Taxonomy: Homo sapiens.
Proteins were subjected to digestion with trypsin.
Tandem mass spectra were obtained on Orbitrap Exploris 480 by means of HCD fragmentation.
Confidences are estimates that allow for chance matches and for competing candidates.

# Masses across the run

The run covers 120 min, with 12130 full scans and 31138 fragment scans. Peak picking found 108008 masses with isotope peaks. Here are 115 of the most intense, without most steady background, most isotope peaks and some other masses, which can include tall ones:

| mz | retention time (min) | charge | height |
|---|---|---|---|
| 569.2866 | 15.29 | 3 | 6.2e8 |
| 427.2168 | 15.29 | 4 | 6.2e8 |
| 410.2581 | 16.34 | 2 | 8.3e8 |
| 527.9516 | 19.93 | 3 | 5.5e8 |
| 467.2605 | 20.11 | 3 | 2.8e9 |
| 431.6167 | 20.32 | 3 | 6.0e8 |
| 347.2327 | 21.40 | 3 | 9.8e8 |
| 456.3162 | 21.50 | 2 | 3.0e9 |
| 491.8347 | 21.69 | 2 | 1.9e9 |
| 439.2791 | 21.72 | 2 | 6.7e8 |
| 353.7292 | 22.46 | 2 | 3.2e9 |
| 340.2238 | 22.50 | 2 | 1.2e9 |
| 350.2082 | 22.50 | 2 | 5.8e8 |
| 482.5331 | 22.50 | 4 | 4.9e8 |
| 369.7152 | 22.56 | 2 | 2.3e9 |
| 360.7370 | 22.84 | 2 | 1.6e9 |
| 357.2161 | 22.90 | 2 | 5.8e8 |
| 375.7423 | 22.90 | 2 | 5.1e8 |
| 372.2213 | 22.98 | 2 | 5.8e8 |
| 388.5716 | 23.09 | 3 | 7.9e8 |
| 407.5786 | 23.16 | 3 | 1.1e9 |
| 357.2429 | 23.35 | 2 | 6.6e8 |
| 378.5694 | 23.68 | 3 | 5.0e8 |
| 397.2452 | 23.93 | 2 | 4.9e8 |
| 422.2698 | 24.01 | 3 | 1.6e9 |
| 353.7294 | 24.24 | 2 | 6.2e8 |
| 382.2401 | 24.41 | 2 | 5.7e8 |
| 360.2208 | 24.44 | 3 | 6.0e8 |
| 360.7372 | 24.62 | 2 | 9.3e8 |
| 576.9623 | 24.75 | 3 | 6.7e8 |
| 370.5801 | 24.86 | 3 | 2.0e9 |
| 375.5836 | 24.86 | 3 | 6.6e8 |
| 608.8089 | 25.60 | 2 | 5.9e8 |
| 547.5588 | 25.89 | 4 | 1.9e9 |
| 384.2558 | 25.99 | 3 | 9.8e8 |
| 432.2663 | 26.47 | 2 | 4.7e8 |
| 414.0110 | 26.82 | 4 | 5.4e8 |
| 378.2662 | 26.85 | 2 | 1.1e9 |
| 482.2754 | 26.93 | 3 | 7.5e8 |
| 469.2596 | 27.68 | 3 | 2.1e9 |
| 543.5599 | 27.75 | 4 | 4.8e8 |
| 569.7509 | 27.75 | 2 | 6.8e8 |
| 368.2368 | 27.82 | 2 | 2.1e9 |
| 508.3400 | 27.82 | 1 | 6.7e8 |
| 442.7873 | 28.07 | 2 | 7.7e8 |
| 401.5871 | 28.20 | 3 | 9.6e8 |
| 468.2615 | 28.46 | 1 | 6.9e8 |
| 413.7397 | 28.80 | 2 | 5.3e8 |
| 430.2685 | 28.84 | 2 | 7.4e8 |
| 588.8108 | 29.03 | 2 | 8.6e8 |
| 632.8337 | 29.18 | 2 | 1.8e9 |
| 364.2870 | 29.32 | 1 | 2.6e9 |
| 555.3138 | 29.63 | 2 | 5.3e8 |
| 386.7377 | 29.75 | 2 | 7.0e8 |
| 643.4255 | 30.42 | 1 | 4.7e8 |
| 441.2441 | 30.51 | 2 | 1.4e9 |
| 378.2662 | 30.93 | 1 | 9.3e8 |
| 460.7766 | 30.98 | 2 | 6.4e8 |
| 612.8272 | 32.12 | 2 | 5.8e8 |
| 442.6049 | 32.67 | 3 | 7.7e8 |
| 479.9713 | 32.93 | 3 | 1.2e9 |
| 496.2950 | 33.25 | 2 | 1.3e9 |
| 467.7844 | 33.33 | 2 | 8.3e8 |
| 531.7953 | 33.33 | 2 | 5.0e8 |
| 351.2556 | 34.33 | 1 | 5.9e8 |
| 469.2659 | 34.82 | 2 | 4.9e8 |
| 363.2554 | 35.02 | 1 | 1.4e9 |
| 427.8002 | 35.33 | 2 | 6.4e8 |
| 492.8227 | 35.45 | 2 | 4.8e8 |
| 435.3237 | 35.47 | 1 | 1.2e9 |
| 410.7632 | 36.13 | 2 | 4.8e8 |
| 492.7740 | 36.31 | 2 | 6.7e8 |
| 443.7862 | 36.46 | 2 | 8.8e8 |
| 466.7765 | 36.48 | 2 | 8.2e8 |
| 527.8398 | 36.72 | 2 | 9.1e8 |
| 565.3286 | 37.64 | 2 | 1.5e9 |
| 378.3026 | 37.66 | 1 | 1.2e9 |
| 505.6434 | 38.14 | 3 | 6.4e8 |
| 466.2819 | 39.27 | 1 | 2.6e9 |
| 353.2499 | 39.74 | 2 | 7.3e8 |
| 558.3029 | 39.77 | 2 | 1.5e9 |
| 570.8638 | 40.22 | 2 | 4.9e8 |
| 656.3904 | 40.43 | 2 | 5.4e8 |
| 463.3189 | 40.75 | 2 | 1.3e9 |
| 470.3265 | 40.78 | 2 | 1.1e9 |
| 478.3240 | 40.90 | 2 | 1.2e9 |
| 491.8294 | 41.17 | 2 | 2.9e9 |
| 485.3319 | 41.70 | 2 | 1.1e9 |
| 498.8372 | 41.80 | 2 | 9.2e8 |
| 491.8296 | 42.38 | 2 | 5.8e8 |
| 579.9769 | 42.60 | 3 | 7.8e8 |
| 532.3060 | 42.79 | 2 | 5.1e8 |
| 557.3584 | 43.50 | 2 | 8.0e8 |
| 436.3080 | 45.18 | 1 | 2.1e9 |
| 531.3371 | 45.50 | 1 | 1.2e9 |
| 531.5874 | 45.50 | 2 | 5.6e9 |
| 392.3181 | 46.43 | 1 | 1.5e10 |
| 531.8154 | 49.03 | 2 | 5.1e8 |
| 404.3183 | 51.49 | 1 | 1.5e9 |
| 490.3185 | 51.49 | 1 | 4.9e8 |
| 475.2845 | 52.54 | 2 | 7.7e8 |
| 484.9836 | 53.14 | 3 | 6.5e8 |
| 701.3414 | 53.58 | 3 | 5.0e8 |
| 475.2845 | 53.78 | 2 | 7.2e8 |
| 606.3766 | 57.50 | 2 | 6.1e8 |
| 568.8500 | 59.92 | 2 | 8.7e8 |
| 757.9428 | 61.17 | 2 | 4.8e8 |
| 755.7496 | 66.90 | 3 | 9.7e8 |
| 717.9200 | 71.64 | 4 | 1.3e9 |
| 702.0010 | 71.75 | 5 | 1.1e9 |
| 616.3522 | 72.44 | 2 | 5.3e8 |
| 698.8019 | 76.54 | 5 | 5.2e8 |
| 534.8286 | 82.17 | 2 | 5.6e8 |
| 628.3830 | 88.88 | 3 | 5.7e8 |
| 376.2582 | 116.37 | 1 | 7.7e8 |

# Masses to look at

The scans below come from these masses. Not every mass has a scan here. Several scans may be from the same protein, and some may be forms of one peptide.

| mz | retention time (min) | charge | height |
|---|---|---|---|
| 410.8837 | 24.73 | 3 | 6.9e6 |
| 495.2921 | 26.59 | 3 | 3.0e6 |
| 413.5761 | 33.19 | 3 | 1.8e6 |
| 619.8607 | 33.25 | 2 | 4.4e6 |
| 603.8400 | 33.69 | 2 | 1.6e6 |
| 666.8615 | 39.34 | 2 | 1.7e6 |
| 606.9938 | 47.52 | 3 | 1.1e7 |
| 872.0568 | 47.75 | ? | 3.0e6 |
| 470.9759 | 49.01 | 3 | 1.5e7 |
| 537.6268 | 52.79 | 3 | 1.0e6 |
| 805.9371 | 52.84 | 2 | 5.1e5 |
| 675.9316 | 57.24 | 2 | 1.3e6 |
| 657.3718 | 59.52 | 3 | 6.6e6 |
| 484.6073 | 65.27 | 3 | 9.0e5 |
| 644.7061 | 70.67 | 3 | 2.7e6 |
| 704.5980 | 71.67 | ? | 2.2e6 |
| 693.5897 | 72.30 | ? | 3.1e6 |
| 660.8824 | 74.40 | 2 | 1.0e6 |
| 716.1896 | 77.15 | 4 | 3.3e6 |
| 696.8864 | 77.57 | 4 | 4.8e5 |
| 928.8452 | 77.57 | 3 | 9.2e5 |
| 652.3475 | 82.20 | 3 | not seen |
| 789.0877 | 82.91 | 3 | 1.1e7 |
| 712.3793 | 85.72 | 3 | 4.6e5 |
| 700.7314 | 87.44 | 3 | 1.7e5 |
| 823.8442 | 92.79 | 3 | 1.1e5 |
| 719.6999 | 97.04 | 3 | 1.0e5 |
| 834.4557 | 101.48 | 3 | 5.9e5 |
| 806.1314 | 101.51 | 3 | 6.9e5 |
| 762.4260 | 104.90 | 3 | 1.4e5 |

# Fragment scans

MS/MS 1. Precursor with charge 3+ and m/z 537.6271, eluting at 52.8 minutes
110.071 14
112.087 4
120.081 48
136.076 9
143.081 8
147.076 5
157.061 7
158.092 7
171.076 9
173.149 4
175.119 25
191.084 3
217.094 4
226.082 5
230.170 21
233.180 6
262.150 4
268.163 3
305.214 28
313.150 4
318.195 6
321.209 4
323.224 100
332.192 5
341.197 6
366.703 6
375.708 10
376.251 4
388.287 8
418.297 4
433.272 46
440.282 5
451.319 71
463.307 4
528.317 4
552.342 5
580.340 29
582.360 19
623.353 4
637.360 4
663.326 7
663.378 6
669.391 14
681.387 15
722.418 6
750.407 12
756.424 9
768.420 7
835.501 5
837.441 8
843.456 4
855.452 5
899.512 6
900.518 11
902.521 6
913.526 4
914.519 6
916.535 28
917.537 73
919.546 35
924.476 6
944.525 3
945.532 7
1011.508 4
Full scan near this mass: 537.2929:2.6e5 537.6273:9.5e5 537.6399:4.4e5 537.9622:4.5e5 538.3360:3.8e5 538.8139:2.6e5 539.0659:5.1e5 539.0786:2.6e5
Best candidate: (+304.21)-QFTSSSSMK(+304.21)
Confidence in the match: high
Annotation: 451.319 (y1), 582.360 (y2), 669.391 (y3), 756.424 (y4), 843.456 (y5), 433.272 (b1), 580.340 (b2), 681.387 (b3), 768.420 (b4), 855.452 (b5), 663.378 (b3-H2O), 750.407 (b4-H2O), 837.441 (b5-H2O), 924.476 (b6-H2O), 1011.508 (b7-H2O), 552.342 (a2), 120.081 (immonium F), 305.214 (tag ion)

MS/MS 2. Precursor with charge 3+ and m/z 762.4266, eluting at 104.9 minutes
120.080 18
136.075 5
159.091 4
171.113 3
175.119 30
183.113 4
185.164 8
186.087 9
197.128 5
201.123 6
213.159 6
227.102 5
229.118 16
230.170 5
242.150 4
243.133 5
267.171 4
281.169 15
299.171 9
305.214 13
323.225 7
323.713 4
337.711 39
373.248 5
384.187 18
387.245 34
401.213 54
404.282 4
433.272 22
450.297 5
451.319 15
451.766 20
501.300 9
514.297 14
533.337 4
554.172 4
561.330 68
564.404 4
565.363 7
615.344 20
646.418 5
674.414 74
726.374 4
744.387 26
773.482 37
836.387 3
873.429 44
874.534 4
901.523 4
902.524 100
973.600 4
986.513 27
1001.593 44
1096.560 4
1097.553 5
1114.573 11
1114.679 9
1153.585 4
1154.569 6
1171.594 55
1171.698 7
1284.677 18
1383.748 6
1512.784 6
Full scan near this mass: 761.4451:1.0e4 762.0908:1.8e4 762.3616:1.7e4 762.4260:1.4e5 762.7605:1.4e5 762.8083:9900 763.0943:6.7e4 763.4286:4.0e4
Best candidate: (+304.21)-QQLVEVIGQLEETLPER
Confidence in the match: high
Annotation: 175.119 (y1), 401.213 (y3), 514.297 (y4), 615.344 (y5), 744.387 (y6), 873.429 (y7), 986.513 (y8), 1114.573 (y9), 1171.594 (y10), 1284.677 (y11), 1383.748 (y12), 1512.784 (y13), 433.272 (b1), 561.330 (b2), 674.414 (b3), 773.482 (b4), 902.524 (b5), 1001.593 (b6), 1114.679 (b7), 1171.698 (b8), 384.187 (y3-NH3), 299.171 (y5-H2O^2+), 726.374 (y6-H2O), 1096.560 (y9-H2O), 1097.553 (y9-NH3), 1153.585 (y10-H2O), 1154.569 (y10-NH3), 533.337 (a2), 646.418 (a3), 874.534 (a5), 973.600 (a6), 171.113 (int IG), 185.164 (int LV-CO), 186.087 (int GQ), 201.123 (int VE-CO), 213.159 (int LV), 227.102 (int PE), 229.118 (int VE), 242.150 (int QL), 243.133 (int LE), 305.214 (tag ion)

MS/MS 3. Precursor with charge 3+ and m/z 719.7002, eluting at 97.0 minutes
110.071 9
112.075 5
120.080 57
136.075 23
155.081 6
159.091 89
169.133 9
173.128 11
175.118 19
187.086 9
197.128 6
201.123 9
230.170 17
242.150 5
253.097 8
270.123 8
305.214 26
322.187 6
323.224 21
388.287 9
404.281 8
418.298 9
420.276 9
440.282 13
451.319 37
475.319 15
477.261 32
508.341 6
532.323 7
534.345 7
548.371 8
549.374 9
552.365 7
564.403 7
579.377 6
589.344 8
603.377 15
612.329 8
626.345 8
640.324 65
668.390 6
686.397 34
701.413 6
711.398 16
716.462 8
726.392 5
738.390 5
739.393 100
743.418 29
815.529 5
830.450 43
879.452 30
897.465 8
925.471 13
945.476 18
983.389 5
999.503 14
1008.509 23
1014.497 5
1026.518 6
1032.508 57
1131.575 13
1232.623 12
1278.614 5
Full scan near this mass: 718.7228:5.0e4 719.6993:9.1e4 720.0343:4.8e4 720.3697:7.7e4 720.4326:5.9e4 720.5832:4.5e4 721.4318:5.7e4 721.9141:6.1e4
Best candidate: (+304.21)-GDYVWTVSDSGPGPLFR
Confidence in the match: high
Annotation: 175.118 (y1), 322.187 (y2), 532.323 (y4), 589.344 (y5), 686.397 (y6), 743.418 (y7), 830.450 (y8), 945.476 (y9), 1032.508 (y10), 1131.575 (y11), 1232.623 (y12), 477.261 (b2), 640.324 (b3), 739.393 (b4), 925.471 (b5), 1026.518 (b6), 726.392 (y7-NH3), 1014.497 (y10-H2O), 1008.509 (b6-H2O), 612.329 (a3), 711.398 (a4), 155.081 (int GP), 173.128 (int TV-CO), 201.123 (int TV), 120.080 (immonium F), 136.075 (immonium Y), 159.091 (immonium W), 305.214 (tag ion)

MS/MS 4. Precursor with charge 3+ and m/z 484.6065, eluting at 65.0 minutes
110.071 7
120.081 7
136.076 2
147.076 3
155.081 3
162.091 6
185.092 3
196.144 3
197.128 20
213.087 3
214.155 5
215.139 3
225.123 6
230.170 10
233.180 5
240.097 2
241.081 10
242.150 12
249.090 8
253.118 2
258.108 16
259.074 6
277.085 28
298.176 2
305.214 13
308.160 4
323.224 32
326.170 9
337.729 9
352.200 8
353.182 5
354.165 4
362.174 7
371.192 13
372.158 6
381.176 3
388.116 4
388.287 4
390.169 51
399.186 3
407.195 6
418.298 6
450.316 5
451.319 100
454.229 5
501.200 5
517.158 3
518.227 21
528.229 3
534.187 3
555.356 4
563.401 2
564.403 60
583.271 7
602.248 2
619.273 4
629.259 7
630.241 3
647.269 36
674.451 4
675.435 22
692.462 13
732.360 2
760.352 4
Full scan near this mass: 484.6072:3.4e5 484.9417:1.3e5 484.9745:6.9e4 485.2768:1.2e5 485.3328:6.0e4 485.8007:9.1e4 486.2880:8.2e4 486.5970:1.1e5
Best candidate: M(+15.99)ELQEIQLK(+304.21)
Confidence in the match: low
Other possibilities: M(+15.99)EIQEIQLK(+304.21) (low)
The sequence fits with Ile and with Leu.
Annotation (best match): 451.319 (y1), 564.403 (y2), 692.462 (y3), 277.085 (b2), 390.169 (b3), 518.227 (b4), 647.269 (b5), 760.352 (b6), 674.451 (y3-H2O), 675.435 (y3-NH3), 213.087 (b2-CH4SO), 259.074 (b2-H2O), 326.170 (b3-CH4SO), 372.158 (b3-H2O), 454.229 (b4-CH4SO), 501.200 (b4-NH3), 583.271 (b5-CH4SO), 629.259 (b5-H2O), 630.241 (b5-NH3), 249.090 (a2), 362.174 (a3), 619.273 (a5), 732.360 (a6), 214.155 (int LQ-CO), 240.097 (int QE-H2O), 242.150 (int LQ), 258.108 (int QE), 353.182 (int ELQ-H2O), 371.192 (int ELQ), 305.214 (tag ion)

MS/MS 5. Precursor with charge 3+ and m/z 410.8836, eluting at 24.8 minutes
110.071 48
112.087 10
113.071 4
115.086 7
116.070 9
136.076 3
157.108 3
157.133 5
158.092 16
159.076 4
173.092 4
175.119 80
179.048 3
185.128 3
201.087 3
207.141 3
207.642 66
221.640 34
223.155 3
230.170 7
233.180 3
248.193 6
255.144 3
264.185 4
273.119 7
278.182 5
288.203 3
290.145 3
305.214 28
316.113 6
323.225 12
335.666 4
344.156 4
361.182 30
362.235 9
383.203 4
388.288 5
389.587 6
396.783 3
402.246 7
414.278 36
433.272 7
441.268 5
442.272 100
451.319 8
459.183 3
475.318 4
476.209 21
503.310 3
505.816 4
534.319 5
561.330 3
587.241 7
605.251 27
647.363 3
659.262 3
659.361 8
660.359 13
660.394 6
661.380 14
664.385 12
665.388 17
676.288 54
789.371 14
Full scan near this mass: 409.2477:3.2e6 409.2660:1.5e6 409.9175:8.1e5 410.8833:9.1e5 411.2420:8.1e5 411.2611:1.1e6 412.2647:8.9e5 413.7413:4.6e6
Best candidate: (+304.21)-HIAEDADR
Confidence in the match: high
Annotation: 175.119 (y1), 290.145 (y2), 361.182 (y3), 476.209 (y4), 605.251 (y5), 676.288 (y6), 789.371 (y7), 442.272 (b1), 221.640 (b1^2+), 278.182 (b2^2+), 157.108 (y1-H2O), 158.092 (y1-NH3), 273.119 (y2-NH3), 344.156 (y3-NH3), 459.183 (y4-NH3), 587.241 (y5-H2O), 659.262 (y6-NH3), 414.278 (a1), 157.133 (int IA-CO), 173.092 (int AE-CO), 185.128 (int IA), 201.087 (int AE), 316.113 (int AED), 110.071 (immonium H), 112.087 (immonium R-NH3), 305.214 (tag ion)

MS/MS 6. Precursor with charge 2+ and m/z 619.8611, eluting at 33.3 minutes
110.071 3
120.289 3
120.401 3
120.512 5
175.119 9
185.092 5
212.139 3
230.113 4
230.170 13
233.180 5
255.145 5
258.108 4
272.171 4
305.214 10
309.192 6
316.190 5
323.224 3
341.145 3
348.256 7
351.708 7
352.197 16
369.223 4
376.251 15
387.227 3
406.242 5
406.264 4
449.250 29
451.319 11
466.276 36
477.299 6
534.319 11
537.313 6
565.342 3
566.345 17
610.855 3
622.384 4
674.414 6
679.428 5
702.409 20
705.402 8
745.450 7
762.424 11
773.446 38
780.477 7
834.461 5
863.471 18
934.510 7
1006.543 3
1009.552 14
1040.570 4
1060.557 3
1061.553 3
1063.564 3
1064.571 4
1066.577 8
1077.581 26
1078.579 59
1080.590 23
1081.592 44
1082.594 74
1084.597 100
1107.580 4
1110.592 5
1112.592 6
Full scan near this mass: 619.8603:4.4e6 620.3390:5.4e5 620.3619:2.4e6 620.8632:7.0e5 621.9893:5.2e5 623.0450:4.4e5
Best candidate: (+304.21)-ATGPAAPPPR
Confidence in the match: high
Annotation: 175.119 (y1), 272.171 (y2), 369.223 (y3), 466.276 (y4), 537.313 (y5), 705.402 (y7), 762.424 (y8), 863.471 (y9), 376.251 (b1), 477.299 (b2), 534.319 (b3), 702.409 (b5), 773.446 (b6), 255.145 (y2-NH3), 352.197 (y3-NH3), 449.250 (y4-NH3), 348.256 (a1), 674.414 (a5), 745.450 (a6), 610.855 (precursor-H2O^2+), 305.214 (tag ion)

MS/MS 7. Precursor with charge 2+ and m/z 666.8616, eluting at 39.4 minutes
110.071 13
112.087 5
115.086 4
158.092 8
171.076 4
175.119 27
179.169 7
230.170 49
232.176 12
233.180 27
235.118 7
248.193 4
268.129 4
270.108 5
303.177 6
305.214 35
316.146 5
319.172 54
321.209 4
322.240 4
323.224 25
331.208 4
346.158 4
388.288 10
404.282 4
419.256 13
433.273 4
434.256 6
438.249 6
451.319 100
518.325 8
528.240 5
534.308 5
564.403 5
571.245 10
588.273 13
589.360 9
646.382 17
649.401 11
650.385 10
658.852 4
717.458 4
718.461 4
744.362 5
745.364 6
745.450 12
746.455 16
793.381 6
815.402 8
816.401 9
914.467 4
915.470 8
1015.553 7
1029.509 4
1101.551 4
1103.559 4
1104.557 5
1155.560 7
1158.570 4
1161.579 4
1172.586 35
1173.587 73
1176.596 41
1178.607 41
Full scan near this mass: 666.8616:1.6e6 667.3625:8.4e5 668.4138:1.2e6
Best candidate: (+304.21)-NVAGVPGDSGR
Confidence in the match: high
Annotation: 175.119 (y1), 319.172 (y3), 588.273 (y6), 744.362 (y8), 815.402 (y9), 914.467 (y10), 419.256 (b1), 518.325 (b2), 589.360 (b3), 646.382 (b4), 745.450 (b5), 158.092 (y1-NH3), 571.245 (y6-NH3), 717.458 (a5), 270.108 (int PGD), 112.087 (immonium R-NH3), 305.214 (tag ion)

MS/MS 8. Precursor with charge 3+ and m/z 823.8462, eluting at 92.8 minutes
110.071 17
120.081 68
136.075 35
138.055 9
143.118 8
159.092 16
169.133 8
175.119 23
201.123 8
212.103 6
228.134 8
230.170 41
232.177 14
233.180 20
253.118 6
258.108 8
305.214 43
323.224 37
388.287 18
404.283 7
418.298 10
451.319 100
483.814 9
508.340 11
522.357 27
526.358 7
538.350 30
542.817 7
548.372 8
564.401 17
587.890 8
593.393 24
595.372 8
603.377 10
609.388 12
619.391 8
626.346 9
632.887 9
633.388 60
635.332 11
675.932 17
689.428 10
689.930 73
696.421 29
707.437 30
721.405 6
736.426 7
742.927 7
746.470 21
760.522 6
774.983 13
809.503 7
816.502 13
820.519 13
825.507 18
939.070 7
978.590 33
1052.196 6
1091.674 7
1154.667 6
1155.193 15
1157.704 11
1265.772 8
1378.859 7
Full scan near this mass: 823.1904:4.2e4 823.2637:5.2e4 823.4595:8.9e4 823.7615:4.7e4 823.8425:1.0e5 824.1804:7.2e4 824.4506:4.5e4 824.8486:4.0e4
Best candidate: (+304.21)-K(+304.21)QSLGE(+14.02)LIGTLNAAK(+304.21)
Confidence in the match: low
Annotation: 451.319 (y1), 522.357 (y2), 593.393 (y3), 707.437 (y4), 820.519 (y5), 978.590 (y7), 1091.674 (y8), 1265.772 (b6), 633.388 (b6^2+), 1378.859 (b7), 689.930 (b7^2+), 746.470 (b8^2+), 774.983 (b9^2+), 825.507 (b10^2+), 939.070 (b12^2+), 689.428 (y4-H2O), 816.502 (b10-H2O^2+), 305.214 (tag ion)

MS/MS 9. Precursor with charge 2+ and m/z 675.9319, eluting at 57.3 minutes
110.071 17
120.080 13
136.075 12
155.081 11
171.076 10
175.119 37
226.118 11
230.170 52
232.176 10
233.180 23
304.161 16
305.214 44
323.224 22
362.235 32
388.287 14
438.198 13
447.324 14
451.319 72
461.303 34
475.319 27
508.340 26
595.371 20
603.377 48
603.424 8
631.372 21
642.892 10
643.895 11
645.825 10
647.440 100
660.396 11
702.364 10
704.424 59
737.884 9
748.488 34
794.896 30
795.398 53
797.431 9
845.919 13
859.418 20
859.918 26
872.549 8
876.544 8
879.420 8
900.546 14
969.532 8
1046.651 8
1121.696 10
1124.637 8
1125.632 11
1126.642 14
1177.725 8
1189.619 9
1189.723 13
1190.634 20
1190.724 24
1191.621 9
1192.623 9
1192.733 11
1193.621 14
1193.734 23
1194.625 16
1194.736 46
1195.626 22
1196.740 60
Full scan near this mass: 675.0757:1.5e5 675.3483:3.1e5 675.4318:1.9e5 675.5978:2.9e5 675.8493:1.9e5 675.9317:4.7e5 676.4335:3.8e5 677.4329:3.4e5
Best candidate: (+304.21)-GLQTPVK(+304.21)
Confidence in the match: fairly high
Annotation: 451.319 (y1), 647.440 (y3), 748.488 (y4), 876.544 (y5), 362.235 (b1), 475.319 (b2), 603.377 (b3), 704.424 (b4), 900.546 (b6), 447.324 (a2), 872.549 (a6), 305.214 (tag ion)

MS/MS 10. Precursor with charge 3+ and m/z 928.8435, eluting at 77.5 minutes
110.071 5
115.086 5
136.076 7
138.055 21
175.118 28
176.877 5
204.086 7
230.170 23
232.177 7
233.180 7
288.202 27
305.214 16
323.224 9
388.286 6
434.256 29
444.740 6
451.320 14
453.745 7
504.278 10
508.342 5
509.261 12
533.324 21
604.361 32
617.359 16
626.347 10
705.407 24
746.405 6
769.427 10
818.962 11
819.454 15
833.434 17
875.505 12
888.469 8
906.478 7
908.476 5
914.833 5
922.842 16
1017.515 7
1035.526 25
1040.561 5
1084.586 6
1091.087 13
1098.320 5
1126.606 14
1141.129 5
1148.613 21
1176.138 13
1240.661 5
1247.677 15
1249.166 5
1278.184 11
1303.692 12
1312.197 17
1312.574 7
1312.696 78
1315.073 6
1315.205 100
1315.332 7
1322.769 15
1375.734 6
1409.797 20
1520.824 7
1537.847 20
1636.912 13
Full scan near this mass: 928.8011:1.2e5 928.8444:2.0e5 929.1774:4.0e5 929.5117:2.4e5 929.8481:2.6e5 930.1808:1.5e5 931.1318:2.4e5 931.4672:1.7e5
Best candidate: (+304.21)-EVATNSELVQSGK(+304.21)SEISELR
Confidence in the match: high
Annotation: 175.118 (y1), 288.202 (y2), 504.278 (y4), 617.359 (y5), 746.405 (y6), 833.434 (y7), 1322.769 (y9), 1409.797 (y10), 1537.847 (y11), 769.427 (y11^2+), 1636.912 (y12), 818.962 (y12^2+), 875.505 (y13^2+), 1040.561 (y16^2+), 1091.087 (y17^2+), 1126.606 (y18^2+), 1176.138 (y19^2+), 434.256 (b1), 533.324 (b2), 604.361 (b3), 705.407 (b4), 819.454 (b5), 906.478 (b6), 1035.526 (b7), 1148.613 (b8), 1247.677 (b9), 1375.734 (b10), 1084.586 (b15^2+), 1141.129 (b16^2+), 1249.166 (b18^2+), 1520.824 (y11-NH3), 888.469 (b6-H2O), 1017.515 (b7-H2O), 1240.661 (b18-NH3^2+), 922.842 (precursor-H2O^3+), 305.214 (tag ion)

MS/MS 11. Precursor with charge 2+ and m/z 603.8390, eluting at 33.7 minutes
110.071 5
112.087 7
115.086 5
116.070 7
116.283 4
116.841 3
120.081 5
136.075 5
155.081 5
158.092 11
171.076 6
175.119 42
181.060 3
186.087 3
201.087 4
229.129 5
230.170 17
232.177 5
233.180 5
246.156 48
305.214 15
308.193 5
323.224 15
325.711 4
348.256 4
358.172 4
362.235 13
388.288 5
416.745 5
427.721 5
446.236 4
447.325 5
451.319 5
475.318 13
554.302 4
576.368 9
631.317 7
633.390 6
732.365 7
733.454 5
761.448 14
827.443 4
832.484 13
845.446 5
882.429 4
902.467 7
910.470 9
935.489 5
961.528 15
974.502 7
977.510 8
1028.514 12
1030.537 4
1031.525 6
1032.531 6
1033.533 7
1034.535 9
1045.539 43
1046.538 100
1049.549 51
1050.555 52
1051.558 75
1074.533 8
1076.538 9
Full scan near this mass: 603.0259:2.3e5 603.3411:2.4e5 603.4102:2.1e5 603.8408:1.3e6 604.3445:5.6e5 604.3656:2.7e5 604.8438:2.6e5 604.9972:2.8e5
Best candidate: (+304.21)-GLTGQAEAR
Confidence in the match: high
Annotation: 175.119 (y1), 246.156 (y2), 446.236 (y4), 631.317 (y6), 732.365 (y7), 845.446 (y8), 362.235 (b1), 475.318 (b2), 576.368 (b3), 633.390 (b4), 761.448 (b5), 832.484 (b6), 961.528 (b7), 158.092 (y1-NH3), 229.129 (y2-NH3), 358.172 (y3-NH3), 827.443 (y8-H2O), 447.325 (a2), 733.454 (a5), 112.087 (immonium R-NH3), 305.214 (tag ion)

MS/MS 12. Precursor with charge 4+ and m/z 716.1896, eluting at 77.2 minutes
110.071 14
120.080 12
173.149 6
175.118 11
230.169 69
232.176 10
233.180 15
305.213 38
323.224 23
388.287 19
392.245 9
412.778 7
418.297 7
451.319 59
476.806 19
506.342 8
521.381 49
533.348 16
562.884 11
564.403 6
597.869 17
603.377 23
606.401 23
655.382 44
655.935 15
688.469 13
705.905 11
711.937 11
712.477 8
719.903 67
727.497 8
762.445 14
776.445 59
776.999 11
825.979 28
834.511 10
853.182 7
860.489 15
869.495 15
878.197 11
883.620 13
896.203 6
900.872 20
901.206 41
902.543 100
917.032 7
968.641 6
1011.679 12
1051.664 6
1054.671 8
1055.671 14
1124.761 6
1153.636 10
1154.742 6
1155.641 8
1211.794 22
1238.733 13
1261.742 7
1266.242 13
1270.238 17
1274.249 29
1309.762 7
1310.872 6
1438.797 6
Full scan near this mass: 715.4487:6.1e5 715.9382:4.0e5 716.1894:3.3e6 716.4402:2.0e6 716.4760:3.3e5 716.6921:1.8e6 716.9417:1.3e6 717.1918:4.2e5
Best candidate: (+304.21)-SK(+304.21)QLEDELVSLQK(+304.21)K(+304.21)
Confidence in the match: high
Annotation: 451.319 (y1), 883.620 (y2), 1011.679 (y3), 506.342 (y3^2+), 1124.761 (y4), 562.884 (y4^2+), 1211.794 (y5), 606.401 (y5^2+), 1310.872 (y6), 655.935 (y6^2+), 712.477 (y7^2+), 776.999 (y8^2+), 834.511 (y9^2+), 392.245 (b1), 412.778 (b2^2+), 476.806 (b3^2+), 533.348 (b4^2+), 597.869 (b5^2+), 1309.762 (b6), 655.382 (b6^2+), 1438.797 (b7), 719.903 (b7^2+), 776.445 (b8^2+), 825.979 (b9^2+), 869.495 (b10^2+), 860.489 (b10-H2O^2+), 917.032 (b11-H2O^2+), 711.937 (precursor-NH3^4+), 305.213 (tag ion)

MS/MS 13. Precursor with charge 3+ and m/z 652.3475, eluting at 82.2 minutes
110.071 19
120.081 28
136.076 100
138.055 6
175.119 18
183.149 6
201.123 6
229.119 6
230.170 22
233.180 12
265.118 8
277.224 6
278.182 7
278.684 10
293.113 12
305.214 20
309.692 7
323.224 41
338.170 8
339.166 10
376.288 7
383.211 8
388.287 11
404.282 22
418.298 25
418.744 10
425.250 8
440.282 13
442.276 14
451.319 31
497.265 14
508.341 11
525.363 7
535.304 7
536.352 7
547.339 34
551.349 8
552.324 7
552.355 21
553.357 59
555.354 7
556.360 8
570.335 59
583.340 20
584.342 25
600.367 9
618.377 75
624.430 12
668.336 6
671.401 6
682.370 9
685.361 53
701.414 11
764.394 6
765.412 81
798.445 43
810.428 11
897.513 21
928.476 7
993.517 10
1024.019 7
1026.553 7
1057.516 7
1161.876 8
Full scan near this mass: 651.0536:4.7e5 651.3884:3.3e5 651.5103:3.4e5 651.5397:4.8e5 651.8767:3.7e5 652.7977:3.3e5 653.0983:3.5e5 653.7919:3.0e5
Best candidate: (+304.21)-LEAM(+15.99)YEVIDQGPIR as its M+1 isotope
Confidence in the match: high
Annotation: 175.119 (y1), 442.276 (y4), 570.335 (y5), 685.361 (y6), 798.445 (y7), 897.513 (y8), 1026.553 (y9), 418.298 (b1), 547.339 (b2), 618.377 (b3), 765.412 (b4), 928.476 (b5), 1057.516 (b6), 425.250 (y4-NH3), 668.336 (y6-NH3), 600.367 (b3-H2O), 701.414 (b4-CH4SO), 993.517 (b6-CH4SO), 201.123 (int EV-CO), 229.119 (int EV), 265.118 (int YE-CO), 293.113 (int YE), 136.076 (immonium Y), 305.214 (tag ion)

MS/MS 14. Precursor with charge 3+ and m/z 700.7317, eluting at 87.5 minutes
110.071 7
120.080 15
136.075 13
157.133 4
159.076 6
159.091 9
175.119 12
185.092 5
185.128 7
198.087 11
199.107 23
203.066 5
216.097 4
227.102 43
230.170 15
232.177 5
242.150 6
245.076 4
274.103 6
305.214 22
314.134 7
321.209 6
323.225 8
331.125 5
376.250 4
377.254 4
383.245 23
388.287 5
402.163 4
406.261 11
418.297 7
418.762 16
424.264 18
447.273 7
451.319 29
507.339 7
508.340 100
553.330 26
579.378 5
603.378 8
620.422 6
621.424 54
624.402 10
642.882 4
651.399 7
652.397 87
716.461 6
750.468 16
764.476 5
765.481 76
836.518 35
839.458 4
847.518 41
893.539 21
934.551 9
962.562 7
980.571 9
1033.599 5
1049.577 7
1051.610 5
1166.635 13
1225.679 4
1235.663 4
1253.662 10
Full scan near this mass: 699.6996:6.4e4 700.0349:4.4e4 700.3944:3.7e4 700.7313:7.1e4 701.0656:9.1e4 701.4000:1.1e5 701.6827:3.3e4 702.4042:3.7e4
Best candidate: (+304.21)-TFVLAGSADSPELGK(+304.21)
Confidence in the match: high
Annotation: 451.319 (y1), 508.340 (y2), 621.424 (y3), 750.468 (y4), 847.518 (y5), 424.264 (y5^2+), 934.551 (y6), 1049.577 (y7), 406.261 (b1), 553.330 (b2), 652.397 (b3), 765.481 (b4), 836.518 (b5), 893.539 (b6), 980.571 (b7), 1051.610 (b8), 1166.635 (b9), 1253.662 (b10), 839.458 (y14-NH3^2+), 962.562 (b7-H2O), 1033.599 (b8-H2O), 1235.663 (b10-H2O), 624.402 (a3), 1225.679 (a10), 157.133 (int LA-CO), 159.076 (int SA), 185.092 (int SP), 185.128 (int LA), 198.087 (int AGS-H2O), 199.107 (int PE-CO), 203.066 (int DS), 216.097 (int AGS), 227.102 (int PE), 242.150 (int LAG), 274.103 (int SAD), 314.134 (int SPE), 331.125 (int GSAD), 120.080 (immonium F), 305.214 (tag ion)

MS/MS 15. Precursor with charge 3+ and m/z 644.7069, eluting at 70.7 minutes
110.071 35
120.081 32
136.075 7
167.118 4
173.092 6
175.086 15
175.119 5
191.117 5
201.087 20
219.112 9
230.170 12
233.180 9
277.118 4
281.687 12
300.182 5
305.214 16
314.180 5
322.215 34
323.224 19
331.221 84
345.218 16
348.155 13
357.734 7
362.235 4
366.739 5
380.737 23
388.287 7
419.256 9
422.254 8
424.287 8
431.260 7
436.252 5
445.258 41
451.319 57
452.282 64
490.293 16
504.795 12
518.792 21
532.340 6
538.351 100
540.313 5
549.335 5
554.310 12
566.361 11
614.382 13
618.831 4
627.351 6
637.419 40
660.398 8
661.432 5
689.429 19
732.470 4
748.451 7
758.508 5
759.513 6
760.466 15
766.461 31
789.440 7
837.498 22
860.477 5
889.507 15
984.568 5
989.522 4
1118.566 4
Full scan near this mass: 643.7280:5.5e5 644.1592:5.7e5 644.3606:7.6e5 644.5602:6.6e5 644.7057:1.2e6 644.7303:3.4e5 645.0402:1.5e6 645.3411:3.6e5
Best candidate: unassigned

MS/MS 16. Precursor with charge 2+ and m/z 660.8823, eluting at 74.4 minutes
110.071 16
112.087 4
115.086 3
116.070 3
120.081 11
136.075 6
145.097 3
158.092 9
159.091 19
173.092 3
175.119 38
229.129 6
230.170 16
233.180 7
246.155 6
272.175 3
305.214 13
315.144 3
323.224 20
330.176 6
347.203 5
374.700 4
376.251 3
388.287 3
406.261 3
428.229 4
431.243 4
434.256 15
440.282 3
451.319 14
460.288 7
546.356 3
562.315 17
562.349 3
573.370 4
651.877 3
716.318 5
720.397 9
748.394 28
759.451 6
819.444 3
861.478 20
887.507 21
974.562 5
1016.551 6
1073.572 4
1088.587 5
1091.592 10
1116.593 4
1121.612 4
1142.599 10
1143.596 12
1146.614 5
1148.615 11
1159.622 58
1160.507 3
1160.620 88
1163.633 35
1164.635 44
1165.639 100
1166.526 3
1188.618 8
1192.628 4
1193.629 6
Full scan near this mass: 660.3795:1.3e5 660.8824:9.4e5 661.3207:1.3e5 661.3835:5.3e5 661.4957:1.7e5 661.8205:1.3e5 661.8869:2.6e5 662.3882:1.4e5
Best candidate: (+304.21)-EQWILTAR
Confidence in the match: high
Annotation: 175.119 (y1), 246.155 (y2), 347.203 (y3), 460.288 (y4), 573.370 (y5), 759.451 (y6), 887.507 (y7), 434.256 (b1), 562.315 (b2), 748.394 (b3), 861.478 (b4), 974.562 (b5), 158.092 (y1-NH3), 229.129 (y2-NH3), 330.176 (y3-NH3), 406.261 (a1), 720.397 (a3), 651.877 (precursor-H2O^2+), 428.229 (int QWI), 112.087 (immonium R-NH3), 159.091 (immonium W), 305.214 (tag ion)

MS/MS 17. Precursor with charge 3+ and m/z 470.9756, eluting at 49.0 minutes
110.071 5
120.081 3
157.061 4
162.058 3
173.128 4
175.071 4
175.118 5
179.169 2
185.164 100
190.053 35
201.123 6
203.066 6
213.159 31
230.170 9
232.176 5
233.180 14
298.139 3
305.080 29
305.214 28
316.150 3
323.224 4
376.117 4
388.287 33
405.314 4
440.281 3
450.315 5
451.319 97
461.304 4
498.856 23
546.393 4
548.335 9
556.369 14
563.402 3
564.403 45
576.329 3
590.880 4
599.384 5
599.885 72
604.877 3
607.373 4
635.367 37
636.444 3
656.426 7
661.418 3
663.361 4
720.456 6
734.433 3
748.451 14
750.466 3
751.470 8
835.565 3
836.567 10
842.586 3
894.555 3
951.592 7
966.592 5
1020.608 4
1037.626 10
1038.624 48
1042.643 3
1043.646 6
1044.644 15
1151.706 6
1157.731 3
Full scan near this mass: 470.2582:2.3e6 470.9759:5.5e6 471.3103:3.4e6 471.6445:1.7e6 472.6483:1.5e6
Best candidate: VLSDK(+304.21)LK(+304.21)
Confidence in the match: high
Annotation: 451.319 (y1), 564.403 (y2), 498.856 (y3^2+), 556.369 (y4^2+), 599.885 (y5^2+), 656.426 (y6^2+), 213.159 (b2), 546.393 (y2-H2O), 590.880 (y5-H2O^2+), 185.164 (a2), 173.128 (int LS-CO), 175.071 (int SD-CO), 201.123 (int LS), 203.066 (int SD), 298.139 (int LSD-H2O), 316.150 (int LSD), 548.335 (int DK(+304.21)), 635.367 (int SDK(+304.21)), 661.418 (int DK(+304.21)L), 748.451 (int LSDK(+304.21)), 305.214 (tag ion)

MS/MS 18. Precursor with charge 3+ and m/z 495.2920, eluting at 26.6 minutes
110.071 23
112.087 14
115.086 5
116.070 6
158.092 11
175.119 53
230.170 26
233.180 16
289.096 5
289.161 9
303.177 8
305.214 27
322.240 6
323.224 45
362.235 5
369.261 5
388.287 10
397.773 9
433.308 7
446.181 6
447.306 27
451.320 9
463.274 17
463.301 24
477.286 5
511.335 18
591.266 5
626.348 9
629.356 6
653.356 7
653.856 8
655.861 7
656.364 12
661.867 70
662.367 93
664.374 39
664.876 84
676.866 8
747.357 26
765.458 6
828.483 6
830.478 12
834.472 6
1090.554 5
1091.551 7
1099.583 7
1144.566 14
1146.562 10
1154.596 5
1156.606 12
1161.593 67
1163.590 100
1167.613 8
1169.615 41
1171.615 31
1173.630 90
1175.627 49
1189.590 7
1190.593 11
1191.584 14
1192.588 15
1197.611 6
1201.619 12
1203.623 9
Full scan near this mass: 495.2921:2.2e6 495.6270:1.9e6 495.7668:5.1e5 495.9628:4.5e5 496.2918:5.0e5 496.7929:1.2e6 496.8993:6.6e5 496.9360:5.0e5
Best candidate: (+304.21)-K(+304.21)GVQC(+57.02)QR
Confidence in the match: fairly high
Annotation: 175.119 (y1), 303.177 (y2), 591.266 (y4), 747.357 (y6), 369.261 (b1^2+), 397.773 (b2^2+), 447.306 (b3^2+), 511.335 (b4^2+), 158.092 (y1-NH3), 446.181 (y3-NH3), 112.087 (immonium R-NH3), 305.214 (tag ion)

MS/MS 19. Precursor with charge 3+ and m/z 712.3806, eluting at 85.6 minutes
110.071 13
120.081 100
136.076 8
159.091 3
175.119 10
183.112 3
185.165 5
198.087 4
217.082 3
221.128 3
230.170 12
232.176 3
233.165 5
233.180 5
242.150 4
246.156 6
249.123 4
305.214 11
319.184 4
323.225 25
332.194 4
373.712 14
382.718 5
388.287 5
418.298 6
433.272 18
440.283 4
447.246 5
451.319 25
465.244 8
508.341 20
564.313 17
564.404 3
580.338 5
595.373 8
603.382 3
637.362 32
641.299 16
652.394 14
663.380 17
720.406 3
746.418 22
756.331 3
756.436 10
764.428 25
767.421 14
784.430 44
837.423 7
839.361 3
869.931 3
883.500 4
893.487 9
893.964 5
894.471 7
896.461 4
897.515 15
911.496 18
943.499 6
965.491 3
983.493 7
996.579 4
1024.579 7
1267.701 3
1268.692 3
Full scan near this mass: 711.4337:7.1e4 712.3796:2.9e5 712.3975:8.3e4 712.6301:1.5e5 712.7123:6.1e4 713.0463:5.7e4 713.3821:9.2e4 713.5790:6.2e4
Best candidate: (+304.21)-C(+57.02)VVTFLQSEDGSGK(+304.21)
Confidence in the match: high
Annotation: 451.319 (y1), 508.341 (y2), 595.373 (y3), 652.394 (y4), 767.421 (y5), 896.461 (y6), 983.493 (y7), 465.244 (b1), 564.313 (b2), 663.380 (b3), 764.428 (b4), 911.496 (b5), 1024.579 (b6), 965.491 (y7-H2O), 746.418 (b4-H2O), 893.487 (b5-H2O), 883.500 (a5), 996.579 (a6), 217.082 (int SE), 221.128 (int TF-CO), 242.150 (int LQ), 249.123 (int TF), 120.081 (immonium F), 305.214 (tag ion)

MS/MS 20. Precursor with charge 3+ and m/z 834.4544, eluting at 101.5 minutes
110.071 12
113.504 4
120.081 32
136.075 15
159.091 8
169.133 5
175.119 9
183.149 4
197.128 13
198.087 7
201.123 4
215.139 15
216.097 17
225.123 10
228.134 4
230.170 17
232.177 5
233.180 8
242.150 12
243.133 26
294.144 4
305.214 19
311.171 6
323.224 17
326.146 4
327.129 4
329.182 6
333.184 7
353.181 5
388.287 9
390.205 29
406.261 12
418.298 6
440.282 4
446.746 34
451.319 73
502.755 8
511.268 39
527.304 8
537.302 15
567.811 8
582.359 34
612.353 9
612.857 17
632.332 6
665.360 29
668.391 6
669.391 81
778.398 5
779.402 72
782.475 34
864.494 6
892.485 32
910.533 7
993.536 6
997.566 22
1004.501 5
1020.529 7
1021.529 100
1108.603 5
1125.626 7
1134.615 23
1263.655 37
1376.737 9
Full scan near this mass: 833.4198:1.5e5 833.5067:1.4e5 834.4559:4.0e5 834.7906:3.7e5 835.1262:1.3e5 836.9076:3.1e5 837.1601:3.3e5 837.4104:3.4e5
Best candidate: (+304.21)-TMQNLEIELQSQLSMK(+304.21)
Confidence in the match: high
Annotation: 451.319 (y1), 582.359 (y2), 669.391 (y3), 782.475 (y4), 910.533 (y5), 997.566 (y6), 1125.626 (y7), 406.261 (b1), 537.302 (b2), 665.360 (b3), 779.402 (b4), 892.485 (b5), 1021.529 (b6), 1134.615 (b7), 1263.655 (b8), 1376.737 (b9), 1108.603 (y7-NH3), 1004.501 (b6-NH3), 864.494 (a5), 993.536 (a6), 198.087 (int QS-H2O), 201.123 (int LS), 215.139 (int LE-CO), 216.097 (int QS), 225.123 (int LE-H2O), 228.134 (int NL), 242.150 (int LQ), 243.133 (int LE), 311.171 (int LQS-H2O), 329.182 (int LQS), 305.214 (tag ion)

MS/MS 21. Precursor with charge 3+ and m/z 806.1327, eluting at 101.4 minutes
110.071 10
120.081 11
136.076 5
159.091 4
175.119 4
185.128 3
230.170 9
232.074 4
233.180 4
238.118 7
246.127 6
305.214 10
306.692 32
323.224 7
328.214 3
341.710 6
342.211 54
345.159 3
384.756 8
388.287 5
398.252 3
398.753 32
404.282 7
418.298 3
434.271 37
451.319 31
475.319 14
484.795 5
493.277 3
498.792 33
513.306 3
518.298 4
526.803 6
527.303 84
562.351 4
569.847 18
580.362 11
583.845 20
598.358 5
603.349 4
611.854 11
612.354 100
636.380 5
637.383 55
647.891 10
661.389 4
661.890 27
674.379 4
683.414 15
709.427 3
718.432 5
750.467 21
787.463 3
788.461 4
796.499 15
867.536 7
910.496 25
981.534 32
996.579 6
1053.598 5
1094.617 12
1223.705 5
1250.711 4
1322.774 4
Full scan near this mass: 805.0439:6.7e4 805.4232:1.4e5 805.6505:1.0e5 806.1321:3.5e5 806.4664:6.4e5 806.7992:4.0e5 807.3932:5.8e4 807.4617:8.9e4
Best candidate: (+304.21)-VAHALAEGLGVIAC(+57.02)IGEK(+304.21)
Confidence in the match: high
Annotation: 451.319 (y1), 580.362 (y2), 637.383 (y3), 750.467 (y4), 910.496 (y5), 981.534 (y6), 1094.617 (y7), 1250.711 (y9), 404.282 (b1), 475.319 (b2), 306.692 (b3^2+), 683.414 (b4), 342.211 (b4^2+), 796.499 (b5), 398.753 (b5^2+), 867.536 (b6), 434.271 (b6^2+), 996.579 (b7), 498.792 (b7^2+), 1053.598 (b8), 527.303 (b8^2+), 583.845 (b9^2+), 1223.705 (b10), 612.354 (b10^2+), 1322.774 (b11), 661.890 (b11^2+), 718.432 (b12^2+), 562.351 (y2-H2O), 518.298 (b8-H2O^2+), 603.349 (b10-H2O^2+), 709.427 (b12-H2O^2+), 185.128 (int AL), 232.074 (int AC(+57.02)), 345.159 (int IAC(+57.02)), 110.071 (immonium H), 305.214 (tag ion)

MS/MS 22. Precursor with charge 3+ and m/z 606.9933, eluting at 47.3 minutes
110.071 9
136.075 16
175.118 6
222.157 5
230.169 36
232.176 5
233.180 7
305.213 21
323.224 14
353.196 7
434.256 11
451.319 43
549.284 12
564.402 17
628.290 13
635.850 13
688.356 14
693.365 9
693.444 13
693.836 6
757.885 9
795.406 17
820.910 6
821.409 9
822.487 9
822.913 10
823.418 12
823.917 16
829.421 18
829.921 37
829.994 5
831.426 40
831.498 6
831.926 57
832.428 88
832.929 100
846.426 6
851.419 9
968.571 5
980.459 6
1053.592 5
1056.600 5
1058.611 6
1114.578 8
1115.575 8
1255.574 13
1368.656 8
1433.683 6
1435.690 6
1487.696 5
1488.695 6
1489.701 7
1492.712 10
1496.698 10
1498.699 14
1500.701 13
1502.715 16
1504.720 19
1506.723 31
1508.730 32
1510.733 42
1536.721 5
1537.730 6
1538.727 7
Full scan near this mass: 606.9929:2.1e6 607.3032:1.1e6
Best candidate: (+304.21)-EDRYEEEIK(+304.21)
Confidence in the match: high
Annotation: 451.319 (y1), 564.402 (y2), 693.444 (y3), 822.487 (y4), 635.850 (y7^2+), 693.365 (y8^2+), 434.256 (b1), 549.284 (b2), 353.196 (b3^2+), 1255.574 (b7), 628.290 (b7^2+), 1368.656 (b8), 688.356 (b3-NH3), 851.419 (b4-NH3), 980.459 (b5-NH3), 136.075 (immonium Y), 305.213 (tag ion)

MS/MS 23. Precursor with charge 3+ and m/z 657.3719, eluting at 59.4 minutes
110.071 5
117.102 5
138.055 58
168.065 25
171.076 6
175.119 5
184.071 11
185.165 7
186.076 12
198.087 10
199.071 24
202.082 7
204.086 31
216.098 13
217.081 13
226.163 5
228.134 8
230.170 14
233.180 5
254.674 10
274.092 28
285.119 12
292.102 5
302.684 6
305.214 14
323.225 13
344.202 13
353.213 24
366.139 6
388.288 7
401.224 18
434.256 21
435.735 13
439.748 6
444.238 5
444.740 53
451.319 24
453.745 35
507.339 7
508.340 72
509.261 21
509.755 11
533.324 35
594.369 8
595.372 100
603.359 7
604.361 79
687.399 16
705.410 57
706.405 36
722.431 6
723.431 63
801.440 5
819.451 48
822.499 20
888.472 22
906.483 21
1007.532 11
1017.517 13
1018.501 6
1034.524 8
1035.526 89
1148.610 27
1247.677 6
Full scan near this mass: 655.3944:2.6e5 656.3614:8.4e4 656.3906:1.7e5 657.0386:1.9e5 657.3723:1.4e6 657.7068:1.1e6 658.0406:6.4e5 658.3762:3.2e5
Compared with scan 10, this peptide measures about 814.41 Da lighter. Recurring here: that scan's b2, b3, b4, b5, b6, b7, b8 and b9. Moved by the same mass: scan 10's y10 to 595.372 (y3 here), y11 to 723.431 (y4 here), y12 to 822.499 (y5 here).
Best candidate: (+304.21)-EVATNSELVQSGK(+304.21)
Confidence in the match: high
Annotation: 451.319 (y1), 226.163 (y1^2+), 508.340 (y2), 254.674 (y2^2+), 595.372 (y3), 723.431 (y4), 822.499 (y5), 434.256 (b1), 533.324 (b2), 604.361 (b3), 705.410 (b4), 819.451 (b5), 906.483 (b6), 1035.526 (b7), 1148.610 (b8), 1247.677 (b9), 706.405 (y4-NH3), 353.213 (y4-H2O^2+), 687.399 (b4-H2O), 801.440 (b5-H2O), 888.472 (b6-H2O), 1017.517 (b7-H2O), 1018.501 (b7-NH3), 1007.532 (a7), 184.071 (int NS-H2O), 198.087 (int TN-H2O), 199.071 (int SE-H2O), 202.082 (int NS), 216.098 (int TN), 217.081 (int SE), 228.134 (int VQ), 305.214 (tag ion)

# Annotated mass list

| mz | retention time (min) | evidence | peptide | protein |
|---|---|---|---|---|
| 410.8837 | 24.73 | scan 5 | (+304.21)-HIAEDADR | TPM1 |
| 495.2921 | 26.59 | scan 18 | (+304.21)-K(+304.21)GVQC(+57.02)QR | MST1 (or a close relative) |
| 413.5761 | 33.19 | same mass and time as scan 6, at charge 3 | (+304.21)-ATGPAAPPPR | SYNM |
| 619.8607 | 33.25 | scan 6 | (+304.21)-ATGPAAPPPR | SYNM |
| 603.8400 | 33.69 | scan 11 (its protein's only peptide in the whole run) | (+304.21)-GLTGQAEAR | YOD1 (rests on one peptide) |
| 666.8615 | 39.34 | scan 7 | (+304.21)-NVAGVPGDSGR | HK3 |
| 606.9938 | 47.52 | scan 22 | (+304.21)-EDRYEEEIK(+304.21) | TPM1 |
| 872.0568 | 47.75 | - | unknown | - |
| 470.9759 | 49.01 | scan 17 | VLSDK(+304.21)LK(+304.21) | TPM1 |
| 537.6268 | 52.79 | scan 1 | (+304.21)-QFTSSSSMK(+304.21) | KRT14 (or a close relative), a contaminant |
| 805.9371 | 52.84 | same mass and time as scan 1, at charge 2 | (+304.21)-QFTSSSSMK(+304.21) | KRT14 (or a close relative), a contaminant |
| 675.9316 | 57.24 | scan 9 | (+304.21)-GLQTPVK(+304.21) | SYNM |
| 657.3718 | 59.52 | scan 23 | (+304.21)-EVATNSELVQSGK(+304.21) | KRT14 (or a close relative), a contaminant |
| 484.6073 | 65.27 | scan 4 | M(+15.99)ELQEIQLK(+304.21) (I or L uncertain) | TPM1 (or a close relative) |
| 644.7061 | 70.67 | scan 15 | unknown | - |
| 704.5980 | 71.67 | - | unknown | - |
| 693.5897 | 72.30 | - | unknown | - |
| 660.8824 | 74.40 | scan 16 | (+304.21)-EQWILTAR | MST1 (or a close relative) |
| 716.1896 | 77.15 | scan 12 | (+304.21)-SK(+304.21)QLEDELVSLQK(+304.21)K(+304.21) | TPM1 |
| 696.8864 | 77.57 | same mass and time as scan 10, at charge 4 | (+304.21)-EVATNSELVQSGK(+304.21)SEISELR | KRT14 (or a close relative), a contaminant |
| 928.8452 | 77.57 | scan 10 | (+304.21)-EVATNSELVQSGK(+304.21)SEISELR | KRT14 (or a close relative), a contaminant |
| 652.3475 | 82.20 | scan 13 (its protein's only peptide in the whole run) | (+304.21)-LEAM(+15.99)YEVIDQGPIR as its M+1 isotope | CCDC80 (rests on one peptide) |
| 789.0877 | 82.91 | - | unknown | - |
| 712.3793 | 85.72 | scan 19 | (+304.21)-C(+57.02)VVTFLQSEDGSGK(+304.21) | HK3 |
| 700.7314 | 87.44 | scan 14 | (+304.21)-TFVLAGSADSPELGK(+304.21) | SYNM |
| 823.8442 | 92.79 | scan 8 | (+304.21)-K(+304.21)QSLGE(+14.02)LIGTLNAAK(+304.21) (uncertain) | TPI1, if the peptide is right |
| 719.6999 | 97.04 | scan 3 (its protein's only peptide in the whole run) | (+304.21)-GDYVWTVSDSGPGPLFR | MMP19 (rests on one peptide) |
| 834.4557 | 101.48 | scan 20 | (+304.21)-TMQNLEIELQSQLSMK(+304.21) | KRT14 (or a close relative), a contaminant |
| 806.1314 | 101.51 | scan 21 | (+304.21)-VAHALAEGLGVIAC(+57.02)IGEK(+304.21) | TPI1 |
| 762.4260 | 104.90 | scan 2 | (+304.21)-QQLVEVIGQLEETLPER | SYNM |

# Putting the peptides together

- Scans 1, 10, 20 and 23: 4 peptides of Keratin, type I cytoskeletal 14 (KRT14, P02533), a common contaminant. These scans cover residues 7-15, 316-335 and 337-352 of its 472 residues. 3 of the peptides could also come from a close relative.
- Scans 2, 6, 9 and 14: 4 peptides of Synemin (SYNM, O15061). These scans cover residues 170-179, 595-601, 947-963 and 1426-1440 of its 1565 residues.
- Scans 4, 5, 12, 17 and 22: 5 peptides of Tropomyosin alpha-1 chain (TPM1, P09493). These scans cover residues 36-49, 141-149, 153-160 and 218-233 of its 284 residues. 1 of the peptides could also come from a close relative.
- Scans 7 and 19: 2 peptides of Hexokinase-3 (HK3, P52790). These scans cover residues 698-708 and 892-905 of its 923 residues.
- Scans 16 and 18: 2 peptides of Hepatocyte growth factor-like protein (MST1, P26927). These scans cover residues 387-393 and 514-521 of its 711 residues. Each could also come from a close relative.